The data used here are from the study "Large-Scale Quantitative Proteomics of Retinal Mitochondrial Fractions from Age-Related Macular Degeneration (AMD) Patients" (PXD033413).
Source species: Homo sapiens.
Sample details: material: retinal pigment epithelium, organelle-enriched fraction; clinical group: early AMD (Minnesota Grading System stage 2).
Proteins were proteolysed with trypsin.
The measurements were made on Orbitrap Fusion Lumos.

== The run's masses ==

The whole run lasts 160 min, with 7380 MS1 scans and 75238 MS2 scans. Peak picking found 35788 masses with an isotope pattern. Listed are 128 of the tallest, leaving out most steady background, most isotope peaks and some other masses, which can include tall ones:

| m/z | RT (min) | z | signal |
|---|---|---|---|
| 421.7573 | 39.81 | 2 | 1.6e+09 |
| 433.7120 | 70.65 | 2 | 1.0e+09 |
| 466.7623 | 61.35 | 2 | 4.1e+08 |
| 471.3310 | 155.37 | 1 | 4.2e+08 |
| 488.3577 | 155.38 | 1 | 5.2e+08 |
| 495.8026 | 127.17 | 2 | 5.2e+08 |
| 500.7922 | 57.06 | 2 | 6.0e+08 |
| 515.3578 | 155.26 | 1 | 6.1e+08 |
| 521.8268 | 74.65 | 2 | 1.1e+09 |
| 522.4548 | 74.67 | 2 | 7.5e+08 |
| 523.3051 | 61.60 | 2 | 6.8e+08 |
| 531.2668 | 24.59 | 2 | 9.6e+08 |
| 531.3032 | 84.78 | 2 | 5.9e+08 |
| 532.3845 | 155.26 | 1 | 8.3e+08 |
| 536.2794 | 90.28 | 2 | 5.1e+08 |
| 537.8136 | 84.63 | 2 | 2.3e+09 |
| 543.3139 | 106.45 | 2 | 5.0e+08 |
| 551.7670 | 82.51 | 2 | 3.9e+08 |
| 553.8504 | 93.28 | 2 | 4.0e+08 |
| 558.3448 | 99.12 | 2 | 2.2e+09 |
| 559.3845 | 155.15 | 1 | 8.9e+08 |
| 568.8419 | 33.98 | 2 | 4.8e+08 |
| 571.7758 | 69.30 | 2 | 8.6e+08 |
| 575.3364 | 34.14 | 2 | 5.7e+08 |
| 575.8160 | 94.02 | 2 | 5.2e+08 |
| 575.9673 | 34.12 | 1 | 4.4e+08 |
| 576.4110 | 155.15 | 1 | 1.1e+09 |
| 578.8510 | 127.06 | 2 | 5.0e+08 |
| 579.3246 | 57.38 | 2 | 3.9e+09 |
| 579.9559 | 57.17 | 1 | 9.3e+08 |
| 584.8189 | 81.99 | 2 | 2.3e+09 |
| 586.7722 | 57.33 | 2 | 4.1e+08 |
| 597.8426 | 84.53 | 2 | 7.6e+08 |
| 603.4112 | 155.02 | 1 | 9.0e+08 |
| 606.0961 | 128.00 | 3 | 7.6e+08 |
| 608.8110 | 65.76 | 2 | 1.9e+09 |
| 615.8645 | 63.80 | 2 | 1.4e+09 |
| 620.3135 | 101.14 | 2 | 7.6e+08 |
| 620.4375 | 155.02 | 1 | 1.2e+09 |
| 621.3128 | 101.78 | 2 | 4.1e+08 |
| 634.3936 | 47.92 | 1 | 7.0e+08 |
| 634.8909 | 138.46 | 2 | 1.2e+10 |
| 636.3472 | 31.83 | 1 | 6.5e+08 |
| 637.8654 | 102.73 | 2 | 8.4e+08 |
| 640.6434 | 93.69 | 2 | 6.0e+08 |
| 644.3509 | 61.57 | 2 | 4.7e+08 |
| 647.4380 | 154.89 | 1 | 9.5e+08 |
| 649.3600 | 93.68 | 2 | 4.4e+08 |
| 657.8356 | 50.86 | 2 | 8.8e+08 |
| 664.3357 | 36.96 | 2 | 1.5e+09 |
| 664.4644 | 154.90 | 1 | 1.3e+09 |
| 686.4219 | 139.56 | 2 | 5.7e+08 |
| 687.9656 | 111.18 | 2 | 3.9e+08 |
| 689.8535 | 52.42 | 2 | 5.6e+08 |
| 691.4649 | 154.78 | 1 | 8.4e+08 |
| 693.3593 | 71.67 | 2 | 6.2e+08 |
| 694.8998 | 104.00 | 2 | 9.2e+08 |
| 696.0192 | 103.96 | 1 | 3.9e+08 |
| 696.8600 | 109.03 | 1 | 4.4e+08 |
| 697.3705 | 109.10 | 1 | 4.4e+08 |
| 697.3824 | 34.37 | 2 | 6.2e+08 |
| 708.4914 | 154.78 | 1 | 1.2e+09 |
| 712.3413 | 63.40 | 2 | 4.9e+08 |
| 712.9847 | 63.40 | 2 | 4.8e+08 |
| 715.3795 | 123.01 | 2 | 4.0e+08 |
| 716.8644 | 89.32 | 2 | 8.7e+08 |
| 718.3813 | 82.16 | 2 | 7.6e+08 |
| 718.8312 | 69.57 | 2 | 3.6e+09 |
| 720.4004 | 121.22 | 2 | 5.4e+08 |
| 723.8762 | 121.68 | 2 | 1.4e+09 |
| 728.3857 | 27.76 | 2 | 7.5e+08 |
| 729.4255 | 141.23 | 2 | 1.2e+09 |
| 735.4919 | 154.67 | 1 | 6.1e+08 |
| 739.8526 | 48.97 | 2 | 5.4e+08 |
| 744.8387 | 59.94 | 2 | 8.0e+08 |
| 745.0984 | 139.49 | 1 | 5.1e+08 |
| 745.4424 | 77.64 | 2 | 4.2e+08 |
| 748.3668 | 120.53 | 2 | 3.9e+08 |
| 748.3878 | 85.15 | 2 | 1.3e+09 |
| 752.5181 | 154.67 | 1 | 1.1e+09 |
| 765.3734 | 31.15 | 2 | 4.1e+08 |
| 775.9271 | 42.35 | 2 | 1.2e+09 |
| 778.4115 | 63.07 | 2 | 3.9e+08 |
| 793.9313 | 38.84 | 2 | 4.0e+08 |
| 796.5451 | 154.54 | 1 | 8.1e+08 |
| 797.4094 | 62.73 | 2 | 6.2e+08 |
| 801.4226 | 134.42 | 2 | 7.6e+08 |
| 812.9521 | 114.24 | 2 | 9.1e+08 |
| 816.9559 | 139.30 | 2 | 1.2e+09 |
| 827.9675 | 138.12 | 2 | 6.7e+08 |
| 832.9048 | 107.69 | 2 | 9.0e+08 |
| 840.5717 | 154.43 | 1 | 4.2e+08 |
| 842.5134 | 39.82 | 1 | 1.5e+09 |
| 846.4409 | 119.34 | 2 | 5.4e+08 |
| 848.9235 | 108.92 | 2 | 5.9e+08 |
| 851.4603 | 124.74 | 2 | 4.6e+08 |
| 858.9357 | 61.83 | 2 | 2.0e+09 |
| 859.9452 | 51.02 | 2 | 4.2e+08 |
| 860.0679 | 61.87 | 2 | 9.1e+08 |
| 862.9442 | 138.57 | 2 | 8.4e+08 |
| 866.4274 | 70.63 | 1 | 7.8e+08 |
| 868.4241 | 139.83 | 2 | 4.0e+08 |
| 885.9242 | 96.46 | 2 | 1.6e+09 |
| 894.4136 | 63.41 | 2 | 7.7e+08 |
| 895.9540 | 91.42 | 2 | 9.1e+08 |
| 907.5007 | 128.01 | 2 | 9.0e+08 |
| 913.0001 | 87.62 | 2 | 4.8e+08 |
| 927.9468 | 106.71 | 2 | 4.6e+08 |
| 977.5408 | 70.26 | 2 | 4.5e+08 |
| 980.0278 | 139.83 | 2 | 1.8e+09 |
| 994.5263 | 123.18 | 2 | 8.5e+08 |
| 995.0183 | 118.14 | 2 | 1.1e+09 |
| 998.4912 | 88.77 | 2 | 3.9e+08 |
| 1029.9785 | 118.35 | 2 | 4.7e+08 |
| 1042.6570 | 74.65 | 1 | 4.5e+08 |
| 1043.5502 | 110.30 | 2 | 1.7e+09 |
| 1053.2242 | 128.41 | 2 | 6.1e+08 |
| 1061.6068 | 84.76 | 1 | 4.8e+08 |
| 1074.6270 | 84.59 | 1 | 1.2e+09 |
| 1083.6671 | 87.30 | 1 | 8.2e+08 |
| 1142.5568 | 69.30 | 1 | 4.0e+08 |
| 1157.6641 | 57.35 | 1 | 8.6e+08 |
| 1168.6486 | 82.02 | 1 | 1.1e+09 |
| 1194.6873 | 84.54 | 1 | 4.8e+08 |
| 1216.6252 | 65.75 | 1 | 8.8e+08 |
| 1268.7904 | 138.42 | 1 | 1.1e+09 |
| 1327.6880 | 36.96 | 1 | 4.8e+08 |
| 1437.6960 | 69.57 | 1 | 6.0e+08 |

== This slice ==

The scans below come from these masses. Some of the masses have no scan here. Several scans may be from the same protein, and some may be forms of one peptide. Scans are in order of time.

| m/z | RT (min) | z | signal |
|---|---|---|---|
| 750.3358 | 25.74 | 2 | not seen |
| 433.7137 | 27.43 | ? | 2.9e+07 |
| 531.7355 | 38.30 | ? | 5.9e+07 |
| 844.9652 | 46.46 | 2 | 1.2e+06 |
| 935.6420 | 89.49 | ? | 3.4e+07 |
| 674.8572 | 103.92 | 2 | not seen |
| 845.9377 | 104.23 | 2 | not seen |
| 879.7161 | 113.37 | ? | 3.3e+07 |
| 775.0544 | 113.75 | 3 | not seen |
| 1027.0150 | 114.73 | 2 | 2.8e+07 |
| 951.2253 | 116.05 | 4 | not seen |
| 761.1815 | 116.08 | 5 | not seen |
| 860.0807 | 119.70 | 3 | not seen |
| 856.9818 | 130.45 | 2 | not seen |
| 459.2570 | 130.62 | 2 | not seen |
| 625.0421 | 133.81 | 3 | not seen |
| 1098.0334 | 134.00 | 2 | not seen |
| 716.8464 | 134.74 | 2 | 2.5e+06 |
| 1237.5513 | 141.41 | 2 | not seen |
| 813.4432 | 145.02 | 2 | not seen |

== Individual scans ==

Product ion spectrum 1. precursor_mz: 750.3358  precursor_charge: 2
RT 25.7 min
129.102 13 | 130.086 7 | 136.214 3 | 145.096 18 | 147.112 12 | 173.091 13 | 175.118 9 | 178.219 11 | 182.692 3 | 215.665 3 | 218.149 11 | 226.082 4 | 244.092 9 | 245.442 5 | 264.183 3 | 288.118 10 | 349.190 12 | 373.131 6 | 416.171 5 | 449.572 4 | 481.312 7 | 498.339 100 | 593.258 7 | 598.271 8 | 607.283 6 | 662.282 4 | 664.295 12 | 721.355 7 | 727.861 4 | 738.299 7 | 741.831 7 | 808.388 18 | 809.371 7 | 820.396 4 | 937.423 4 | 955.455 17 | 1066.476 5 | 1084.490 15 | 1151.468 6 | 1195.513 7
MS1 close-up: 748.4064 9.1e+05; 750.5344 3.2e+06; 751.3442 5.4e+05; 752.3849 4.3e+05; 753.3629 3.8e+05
Assignments:
y1	147.112
y2	218.149
y3	349.190
y5	593.258
y6	721.355
y7	808.388
y8	955.455
y9	1084.490
y11++	664.295
b2	173.091
b3	288.118
b4	416.171
b10	1151.468
y1-H2O	129.102
y1-NH3	130.086
y9-H2O	1066.476
y10-NH3	1195.513
y10-NH3++	598.271
a2	145.096
precursor-NH3++	741.831
int(DQ)	244.092
Candidate peptides:
  TADQEFSKEDMAK: 0.99
From: 4'-phosphopantetheine phosphatase (PANK4, Q9NVE7)

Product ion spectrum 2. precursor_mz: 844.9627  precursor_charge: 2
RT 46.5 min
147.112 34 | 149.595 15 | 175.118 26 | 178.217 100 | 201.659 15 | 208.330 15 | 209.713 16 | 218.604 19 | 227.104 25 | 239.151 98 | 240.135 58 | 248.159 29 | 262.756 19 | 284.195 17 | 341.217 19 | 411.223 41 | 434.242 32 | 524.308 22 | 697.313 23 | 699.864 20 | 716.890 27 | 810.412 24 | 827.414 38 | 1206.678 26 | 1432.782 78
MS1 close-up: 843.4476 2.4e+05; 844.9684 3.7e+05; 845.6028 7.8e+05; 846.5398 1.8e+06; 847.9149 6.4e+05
Assignments:
y1	147.112
y2	248.159
y3	411.223
y4	524.308
y10	1206.678
y12	1432.782
y12++	716.890
b2-H2O	239.151
b2-NH3	240.135
int(PE)	227.104
int(QIV)	341.217
int(PEVDQQ)	697.313
Candidate peptides:
  QKPEVDQQIVIYTK: 0.90
From: Tetraspanin-5 (TSPAN5, P62079)

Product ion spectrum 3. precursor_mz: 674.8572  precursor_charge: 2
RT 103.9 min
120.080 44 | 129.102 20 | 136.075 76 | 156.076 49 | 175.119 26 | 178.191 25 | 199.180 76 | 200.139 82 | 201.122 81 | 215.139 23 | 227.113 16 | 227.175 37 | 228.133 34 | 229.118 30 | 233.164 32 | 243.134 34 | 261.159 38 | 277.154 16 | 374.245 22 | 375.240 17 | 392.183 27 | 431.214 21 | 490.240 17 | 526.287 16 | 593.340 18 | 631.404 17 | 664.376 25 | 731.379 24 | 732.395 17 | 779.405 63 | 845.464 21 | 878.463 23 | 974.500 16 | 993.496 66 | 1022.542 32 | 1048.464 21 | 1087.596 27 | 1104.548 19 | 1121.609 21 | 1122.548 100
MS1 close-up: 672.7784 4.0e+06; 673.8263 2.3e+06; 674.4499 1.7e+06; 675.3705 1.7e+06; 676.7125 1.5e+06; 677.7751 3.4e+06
Assignments:
y1	175.119
y3	375.240
y5	593.340
y6	664.376
y7	779.405
y8	878.463
y9	993.496
y10	1122.548
b2	227.175
b9	974.500
y10-H2O	1104.548
a2	199.180
imm F	120.080
Candidate peptides:
  LLEDVDAAFLSR: 0.99
From: Mitochondrial chaperone BCS1 (BCS1L, Q9Y276)

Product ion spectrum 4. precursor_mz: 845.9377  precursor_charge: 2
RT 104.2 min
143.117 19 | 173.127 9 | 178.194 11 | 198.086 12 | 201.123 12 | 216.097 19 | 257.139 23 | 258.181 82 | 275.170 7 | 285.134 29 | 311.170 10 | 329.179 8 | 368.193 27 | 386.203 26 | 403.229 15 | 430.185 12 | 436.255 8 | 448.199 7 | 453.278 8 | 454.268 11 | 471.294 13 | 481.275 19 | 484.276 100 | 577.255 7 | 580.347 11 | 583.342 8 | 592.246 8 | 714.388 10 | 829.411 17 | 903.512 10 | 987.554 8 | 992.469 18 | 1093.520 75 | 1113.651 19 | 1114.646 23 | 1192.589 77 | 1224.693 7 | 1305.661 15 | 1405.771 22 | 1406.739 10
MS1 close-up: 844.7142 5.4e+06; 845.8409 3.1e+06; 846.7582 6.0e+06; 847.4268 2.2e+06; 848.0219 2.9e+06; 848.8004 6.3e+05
Assignments:
y2	258.181
y4	484.276
y5	583.342
y6	714.388
y7	829.411
y8	992.469
y9	1093.520
y10	1192.589
b4	386.203
b4-H2O	368.193
b5-H2O	481.275
b6-H2O	580.347
a2	143.117
int(VT-CO)	173.127
int(NT-H2O)	198.086
int(VT)	201.123
int(NT)	216.097
int(INT-H2O)	311.170
int(INT)	329.179
Candidate peptides:
  GINTLVTYDMVPEPK(me): 0.85
From: Cytochrome c oxidase subunit 5A, mitochondrial (COX5A, P20674)

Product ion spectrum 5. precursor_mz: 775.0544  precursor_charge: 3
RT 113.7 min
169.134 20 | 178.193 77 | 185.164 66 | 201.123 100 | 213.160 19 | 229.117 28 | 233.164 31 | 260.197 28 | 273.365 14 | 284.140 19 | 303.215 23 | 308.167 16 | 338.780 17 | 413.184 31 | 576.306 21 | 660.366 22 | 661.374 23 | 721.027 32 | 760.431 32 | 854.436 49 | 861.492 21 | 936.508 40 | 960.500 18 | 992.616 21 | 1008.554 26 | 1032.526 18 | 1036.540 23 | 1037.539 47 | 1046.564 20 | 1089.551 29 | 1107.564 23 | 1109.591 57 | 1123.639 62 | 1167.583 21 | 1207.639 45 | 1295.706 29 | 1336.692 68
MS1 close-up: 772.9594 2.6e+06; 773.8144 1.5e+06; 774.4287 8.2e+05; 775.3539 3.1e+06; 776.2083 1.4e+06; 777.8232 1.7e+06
Assignments:
y2	303.215
y5	576.306
y7	760.431
y8	861.492
y9	1008.554
y10	1109.591
y12	1295.706
y15++	854.436
b2	229.117
a2	201.123
int(PWE)	413.184
Candidate peptides:
  DLQTGTPWESVTFTALGTDRK: 0.90
From: Mitochondrial chaperone BCS1 (BCS1L, Q9Y276)

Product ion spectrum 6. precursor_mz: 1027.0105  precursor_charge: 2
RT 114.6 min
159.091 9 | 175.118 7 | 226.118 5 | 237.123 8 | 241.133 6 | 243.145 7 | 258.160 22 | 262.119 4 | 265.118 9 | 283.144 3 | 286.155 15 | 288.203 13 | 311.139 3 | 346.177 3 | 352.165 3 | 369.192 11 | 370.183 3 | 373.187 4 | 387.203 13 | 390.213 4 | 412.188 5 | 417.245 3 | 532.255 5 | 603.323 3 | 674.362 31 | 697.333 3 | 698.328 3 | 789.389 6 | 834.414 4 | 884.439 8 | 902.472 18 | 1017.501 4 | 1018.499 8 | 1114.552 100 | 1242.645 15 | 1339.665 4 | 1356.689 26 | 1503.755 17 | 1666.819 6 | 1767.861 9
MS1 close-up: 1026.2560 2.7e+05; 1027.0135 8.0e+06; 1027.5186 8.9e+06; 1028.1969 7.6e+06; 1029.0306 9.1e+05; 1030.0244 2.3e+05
Assignments:
y1	175.118
y2	288.203
y3	417.245
y4	603.323
y5	674.362
y6	789.389
y7	902.472
y8	1017.501
y9	1114.552
y10	1242.645
y11	1356.689
y12	1503.755
y13	1666.819
y14	1767.861
y14++	884.439
b2	286.155
b3	387.203
b5	697.333
y11-NH3	1339.665
b3-H2O	369.192
b4-H2O	532.255
a2	258.160
precursor-NH3++	1018.499
int(TY-CO)	237.123
int(NK)	243.145
int(FN)	262.119
int(TY)	265.118
int(YF-CO)	283.144
int(YF)	311.139
int(FNK)	390.213
int(TYF)	412.188
imm W	159.091
Candidate peptides:
  WVTYFNKPDIDAWELR: 0.99
From: Cytochrome c oxidase subunit 5A, mitochondrial (COX5A, P20674)

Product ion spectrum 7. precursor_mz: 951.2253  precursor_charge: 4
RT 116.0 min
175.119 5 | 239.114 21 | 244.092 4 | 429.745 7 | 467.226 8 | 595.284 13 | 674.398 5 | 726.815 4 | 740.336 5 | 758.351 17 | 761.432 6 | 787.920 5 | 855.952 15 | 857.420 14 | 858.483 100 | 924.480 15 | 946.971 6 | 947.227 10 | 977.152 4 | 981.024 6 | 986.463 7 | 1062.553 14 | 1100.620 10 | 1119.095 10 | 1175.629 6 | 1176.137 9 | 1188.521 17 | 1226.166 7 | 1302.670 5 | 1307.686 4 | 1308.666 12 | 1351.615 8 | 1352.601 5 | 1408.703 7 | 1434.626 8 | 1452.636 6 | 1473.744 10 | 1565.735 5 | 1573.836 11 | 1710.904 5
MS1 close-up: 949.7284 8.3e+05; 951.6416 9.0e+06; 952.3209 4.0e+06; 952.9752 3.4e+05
Assignments:
y1	175.119
y5	674.398
y6	761.432
y7	858.483
y7++	429.745
y9	1100.620
y11	1302.670
y14	1573.836
y15	1710.904
y15++	855.952
y16++	924.480
y17++	981.024
y18++	1062.553
y19++	1119.095
y20++	1175.629
y21++	1226.166
y22++	1307.686
y24++	1408.703
b2	239.114
b4	467.226
b5	595.284
b6	758.351
b7	857.420
b8	986.463
b10	1188.521
b12	1452.636
b12++	726.815
b13	1565.735
b6-H2O	740.336
b12-H2O	1434.626
precursor-NH3++++	946.971
int(DQ)	244.092
precursor-NH3++++ M+1	947.227
y20++ M+1	1176.137
Candidate peptides:
  HTLDQYVESDYTLLYLHHGLTSDNKPSLSWLR: 0.99
From: Rho GTPase-activating protein 1 (ARHGAP1, Q07960)

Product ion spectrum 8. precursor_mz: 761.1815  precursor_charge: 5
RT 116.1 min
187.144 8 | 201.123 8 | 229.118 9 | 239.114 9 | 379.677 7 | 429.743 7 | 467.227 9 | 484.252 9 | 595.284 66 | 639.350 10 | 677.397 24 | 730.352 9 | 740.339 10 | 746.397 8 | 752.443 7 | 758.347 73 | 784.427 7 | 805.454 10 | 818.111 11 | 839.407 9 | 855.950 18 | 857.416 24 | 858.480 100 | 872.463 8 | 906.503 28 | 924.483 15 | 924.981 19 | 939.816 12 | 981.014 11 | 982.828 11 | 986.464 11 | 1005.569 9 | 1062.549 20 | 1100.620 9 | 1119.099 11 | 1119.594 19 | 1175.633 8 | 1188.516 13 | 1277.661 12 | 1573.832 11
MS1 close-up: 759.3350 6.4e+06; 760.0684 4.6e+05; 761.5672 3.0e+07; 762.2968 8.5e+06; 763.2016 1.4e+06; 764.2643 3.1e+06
Same neutral mass as scan 7, at another charge and at about the same time. Shared peaks include scan 7's y9, y14, y15++, y16++, y17++, y18++, y19++ and y20++.
Assignments:
y7	858.480
y7++	429.743
y9	1100.620
y14	1573.832
y15++	855.950
y16++	924.483
y17++	981.014
y18++	1062.549
y19++	1119.099
y19+++	746.397
y20++	1175.633
b2	239.114
b4	467.227
b5	595.284
b6	758.347
b6++	379.677
b7	857.416
b8	986.464
b10	1188.516
b6-H2O	740.339
b7-H2O	839.407
a6	730.352
int(SL)	201.123
int(LD)	229.118
y16++ M+1	924.981
y19++ M+1	1119.594
Candidate peptides:
  HTLDQYVESDYTLLYLHHGLTSDNKPSLSWLR: 0.99
From: Rho GTPase-activating protein 1 (ARHGAP1, Q07960)
Probably co-isolated: VVGFHVLGPNAGEVTQGFAAALK (3+), giving y7 677.397, b7 752.443, y8 805.454, y9 906.503, y10 1005.569, b13 1277.661

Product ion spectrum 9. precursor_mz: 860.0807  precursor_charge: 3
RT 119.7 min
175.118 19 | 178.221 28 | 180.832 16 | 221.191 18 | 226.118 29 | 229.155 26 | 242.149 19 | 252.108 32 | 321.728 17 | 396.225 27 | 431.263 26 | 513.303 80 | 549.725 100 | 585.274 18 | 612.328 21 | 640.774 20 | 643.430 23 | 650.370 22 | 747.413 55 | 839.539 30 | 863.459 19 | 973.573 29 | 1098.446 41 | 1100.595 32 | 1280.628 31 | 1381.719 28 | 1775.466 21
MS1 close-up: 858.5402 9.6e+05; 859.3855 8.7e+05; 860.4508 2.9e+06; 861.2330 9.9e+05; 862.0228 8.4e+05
Assignments:
y5	513.303
y6	650.370
y7	747.413
y9	973.573
y12	1381.719
b2	252.108
b9	1098.446
b9++	549.725
b11-H2O++	640.774
int(LQ)	242.149
int(PGLQ)	396.225
Candidate peptides:
  NHIHSC(cam)FSDVTC(cam)FLLPHPGLQV: 0.90
From: Atlastin-3 (ATL3, Q6DD88)

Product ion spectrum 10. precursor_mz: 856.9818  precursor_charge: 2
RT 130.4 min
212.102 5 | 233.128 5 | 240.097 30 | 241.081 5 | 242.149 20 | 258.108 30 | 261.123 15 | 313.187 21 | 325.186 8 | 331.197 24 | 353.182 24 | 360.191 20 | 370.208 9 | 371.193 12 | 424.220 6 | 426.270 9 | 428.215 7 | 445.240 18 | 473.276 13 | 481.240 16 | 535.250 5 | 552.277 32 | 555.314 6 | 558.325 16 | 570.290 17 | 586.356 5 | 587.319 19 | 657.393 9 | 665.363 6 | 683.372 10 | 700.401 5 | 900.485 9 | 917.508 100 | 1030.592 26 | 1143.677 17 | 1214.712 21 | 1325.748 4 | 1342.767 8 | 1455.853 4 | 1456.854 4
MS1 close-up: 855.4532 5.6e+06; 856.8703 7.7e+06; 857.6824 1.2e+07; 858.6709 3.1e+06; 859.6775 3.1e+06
Assignments:
y3	331.197
y4	445.240
y5	558.325
y6	657.393
y8	917.508
y9	1030.592
y10	1143.677
y11	1214.712
y12	1342.767
y13	1455.853
b2	258.108
b3	371.193
b5	570.290
b6	683.372
y3-H2O	313.187
y4-NH3	428.215
y8-NH3	900.485
y12-NH3	1325.748
b2-H2O	240.097
b2-NH3	241.081
b3-H2O	353.182
b4-H2O	481.240
b5-H2O	552.277
b6-H2O	665.363
int(NP)	212.102
int(PY-CO)	233.128
int(QL)	242.149
int(PY)	261.123
int(LNP)	325.186
int(PYV)	360.191
int(QLQ)	370.208
int(LQAL)	426.270
int(IPYV)	473.276
int(PYVLN)	587.319
y13 M+1	1456.854
Candidate peptides:
  EQLQALIPYVLNPSK: 0.99
From: Atlastin-3 (ATL3, Q6DD88)

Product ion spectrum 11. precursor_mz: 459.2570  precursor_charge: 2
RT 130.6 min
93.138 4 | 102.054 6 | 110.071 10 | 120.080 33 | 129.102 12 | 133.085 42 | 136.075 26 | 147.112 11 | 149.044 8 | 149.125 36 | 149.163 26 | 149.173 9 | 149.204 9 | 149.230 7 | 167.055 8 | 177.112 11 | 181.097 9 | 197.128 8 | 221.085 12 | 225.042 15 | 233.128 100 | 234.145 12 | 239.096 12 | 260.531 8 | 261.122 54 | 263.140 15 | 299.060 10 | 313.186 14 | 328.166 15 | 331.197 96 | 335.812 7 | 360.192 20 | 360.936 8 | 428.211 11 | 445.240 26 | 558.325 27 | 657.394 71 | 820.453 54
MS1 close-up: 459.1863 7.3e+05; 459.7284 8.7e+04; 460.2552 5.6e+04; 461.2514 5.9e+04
Against scan 10, the neutral mass is about 795.45 Da lighter. The peaks in common include that scan's y3, y4, y5 and y6.
Assignments:
y1	147.112
y2	234.145
y3	331.197
y4	445.240
y5	558.325
y6	657.394
y7	820.453
b2	261.122
b3	360.192
y1-H2O	129.102
y3-H2O	313.186
y4-NH3	428.211
a2	233.128
int(YV)	263.140
imm Y	136.075
Candidate peptides:
  PYVLNPSK: 0.99
From: Atlastin-3 (ATL3, Q6DD88)

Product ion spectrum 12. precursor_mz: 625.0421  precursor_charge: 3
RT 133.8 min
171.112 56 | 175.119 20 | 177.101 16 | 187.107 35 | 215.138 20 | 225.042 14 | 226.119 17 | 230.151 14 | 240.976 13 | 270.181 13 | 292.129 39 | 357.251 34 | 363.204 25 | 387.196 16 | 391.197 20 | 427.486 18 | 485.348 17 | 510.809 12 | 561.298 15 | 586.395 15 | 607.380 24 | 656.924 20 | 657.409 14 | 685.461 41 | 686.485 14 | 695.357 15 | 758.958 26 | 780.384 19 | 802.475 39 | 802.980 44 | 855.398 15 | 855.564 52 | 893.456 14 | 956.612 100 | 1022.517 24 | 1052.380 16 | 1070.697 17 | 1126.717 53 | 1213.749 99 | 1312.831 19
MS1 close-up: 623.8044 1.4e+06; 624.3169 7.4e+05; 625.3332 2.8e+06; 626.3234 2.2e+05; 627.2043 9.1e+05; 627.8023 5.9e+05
Assignments:
y3	357.251
y4	485.348
y5	586.395
y6	685.461
y8	855.564
y9	956.612
y11	1126.717
y12	1213.749
y12++	607.380
y13	1312.831
y15++	758.958
y16++	802.475
b2	171.112
b3	270.181
b6	561.298
int(VS)	187.107
int(IT)	215.138
int(TK)	230.151
int(SGF)	292.129
int(VSGF)	391.197
y16++ M+1	802.980
Candidate peptides:
  GLVSGFVSGITGIVTKPIK: 0.99
From: Intermembrane lipid transfer protein VPS13A (VPS13A, Q96RL7)

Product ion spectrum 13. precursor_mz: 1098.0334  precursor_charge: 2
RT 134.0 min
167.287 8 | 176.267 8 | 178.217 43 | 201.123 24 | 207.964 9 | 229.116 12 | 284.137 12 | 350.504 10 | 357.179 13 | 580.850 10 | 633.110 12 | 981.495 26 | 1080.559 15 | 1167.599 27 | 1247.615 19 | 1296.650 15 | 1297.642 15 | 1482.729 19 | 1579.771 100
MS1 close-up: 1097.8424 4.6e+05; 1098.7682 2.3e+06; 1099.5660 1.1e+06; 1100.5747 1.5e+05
Relative to scan 5, this peptide measures about 128.09 Da lighter. Shared peaks include that scan's b2. Shifted by that mass: that scan's y10 to 981.495 (y9 here), y12 to 1167.599 (y11 here).
Assignments:
y9	981.495
y10	1080.559
y11	1167.599
y12	1296.650
y13	1482.729
y14	1579.771
b2	229.116
b3	357.179
a2	201.123
int(PW)	284.137
y12 M+1	1297.642
Candidate peptides:
  DLQTGTPWESVTFTALGTDR: 0.90
From: Mitochondrial chaperone BCS1 (BCS1L, Q9Y276)

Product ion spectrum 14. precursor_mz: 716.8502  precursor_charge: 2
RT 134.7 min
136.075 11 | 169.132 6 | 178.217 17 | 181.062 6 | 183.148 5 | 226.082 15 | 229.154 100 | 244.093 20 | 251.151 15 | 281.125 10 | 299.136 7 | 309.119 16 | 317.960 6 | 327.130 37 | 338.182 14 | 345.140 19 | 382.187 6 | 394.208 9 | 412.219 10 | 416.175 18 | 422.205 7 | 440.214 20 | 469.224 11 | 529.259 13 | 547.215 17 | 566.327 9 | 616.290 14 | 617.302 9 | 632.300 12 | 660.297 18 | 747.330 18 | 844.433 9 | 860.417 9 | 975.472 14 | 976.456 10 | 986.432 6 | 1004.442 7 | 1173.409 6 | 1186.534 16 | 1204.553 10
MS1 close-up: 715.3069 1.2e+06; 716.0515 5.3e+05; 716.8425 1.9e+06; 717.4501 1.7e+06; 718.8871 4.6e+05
Assignments:
y2	229.154
y5	566.327
y7	844.433
y8	975.472
b2	244.093
b3	345.140
b8	1004.442
b10	1204.553
b2-H2O	226.082
b3-H2O	327.130
b4-H2O	440.214
b8-H2O	986.432
b10-H2O	1186.534
int(HL)	251.151
int(HLS)	338.182
int(MHL)	382.187
int(FMH)	416.175
int(MHLS)	469.224
int(FMHL)	529.259
int(MFMH)	547.215
Candidate peptides:
  ENTLMFMHLSPI: 0.99
From: NADH-ubiquinone oxidoreductase chain 4 (MT-ND4, P03905)

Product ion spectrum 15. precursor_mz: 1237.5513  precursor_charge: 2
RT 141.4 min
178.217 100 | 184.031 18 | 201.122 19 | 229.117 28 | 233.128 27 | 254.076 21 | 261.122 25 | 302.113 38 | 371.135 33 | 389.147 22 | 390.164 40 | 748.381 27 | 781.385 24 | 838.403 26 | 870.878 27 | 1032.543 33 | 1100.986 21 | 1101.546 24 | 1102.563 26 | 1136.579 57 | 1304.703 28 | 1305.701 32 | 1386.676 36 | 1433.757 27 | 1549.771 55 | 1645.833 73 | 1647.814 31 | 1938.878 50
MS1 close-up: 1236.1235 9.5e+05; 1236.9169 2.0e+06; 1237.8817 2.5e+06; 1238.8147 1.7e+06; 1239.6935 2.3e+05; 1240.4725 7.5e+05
Assignments:
y7	781.385
y8	838.403
y11	1136.579
y13	1386.676
y17	1938.878
b2	302.113
b3	389.147
b3-H2O	371.135
int(PYE)	390.164
Candidate peptides:
  DWSFPYEYSYGLQGGMAFLDK: 0.90
From: Atlastin-3 (ATL3, Q6DD88)

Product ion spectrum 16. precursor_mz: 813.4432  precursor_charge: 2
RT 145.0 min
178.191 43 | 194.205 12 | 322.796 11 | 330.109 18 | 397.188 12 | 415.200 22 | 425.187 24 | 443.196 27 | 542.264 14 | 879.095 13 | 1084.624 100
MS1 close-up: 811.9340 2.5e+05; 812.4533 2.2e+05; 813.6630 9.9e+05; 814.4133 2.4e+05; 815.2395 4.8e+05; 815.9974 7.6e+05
Assignments:
y10	1084.624
b3	330.109
b4	443.196
b5	542.264
b4-H2O	425.187
a4	415.200
Candidate peptides:
  C(pyrocam)VSLVPGVTLDLIEK: 0.40
From: Regulatory-associated protein of mTOR (RPTOR, Q8N122), if the peptide is right

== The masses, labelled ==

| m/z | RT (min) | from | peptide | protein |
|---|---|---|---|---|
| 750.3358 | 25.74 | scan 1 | TADQEFSKEDMAK | PANK4 |
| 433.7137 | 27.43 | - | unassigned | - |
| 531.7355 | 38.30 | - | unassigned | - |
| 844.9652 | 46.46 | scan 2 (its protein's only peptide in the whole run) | QKPEVDQQIVIYTK | TSPAN5 (rests on one peptide) |
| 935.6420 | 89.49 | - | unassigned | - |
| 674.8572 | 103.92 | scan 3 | LLEDVDAAFLSR | BCS1L |
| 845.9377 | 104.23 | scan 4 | GINTLVTYDMVPEPK(me) | COX5A |
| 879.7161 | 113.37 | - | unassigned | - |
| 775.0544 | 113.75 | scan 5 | DLQTGTPWESVTFTALGTDRK | BCS1L |
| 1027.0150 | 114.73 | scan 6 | WVTYFNKPDIDAWELR | COX5A |
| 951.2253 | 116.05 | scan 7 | HTLDQYVESDYTLLYLHHGLTSDNKPSLSWLR | ARHGAP1 |
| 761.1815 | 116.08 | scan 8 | HTLDQYVESDYTLLYLHHGLTSDNKPSLSWLR | ARHGAP1 |
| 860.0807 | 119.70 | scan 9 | NHIHSC(cam)FSDVTC(cam)FLLPHPGLQV | ATL3 |
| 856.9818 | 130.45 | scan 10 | EQLQALIPYVLNPSK | ATL3 |
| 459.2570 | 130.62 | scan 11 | PYVLNPSK | ATL3 |
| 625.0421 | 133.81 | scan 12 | GLVSGFVSGITGIVTKPIK | VPS13A |
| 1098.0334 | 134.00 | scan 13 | DLQTGTPWESVTFTALGTDR | BCS1L |
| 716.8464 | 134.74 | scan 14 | ENTLMFMHLSPI | MT-ND4 |
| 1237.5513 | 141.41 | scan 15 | DWSFPYEYSYGLQGGMAFLDK | ATL3 |
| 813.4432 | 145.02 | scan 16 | C(pyrocam)VSLVPGVTLDLIEK (only a guess) | RPTOR, if the peptide is right |

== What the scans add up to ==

- Scans 3, 5 and 13: 3 peptides of Mitochondrial chaperone BCS1 (BCS1L, Q9Y276). These scans cover residues 125-145 and 280-291 of its 419 residues.
- Scans 4 and 6: 2 peptides of Cytochrome c oxidase subunit 5A, mitochondrial (COX5A, P20674). These scans cover residues 56-71 and 73-87 of its 150 residues.
- Scans 9, 10, 11 and 15: 4 peptides of Atlastin-3 (ATL3, Q6DD88). These scans cover residues 214-234, 251-272 and 291-305 of its 541 residues.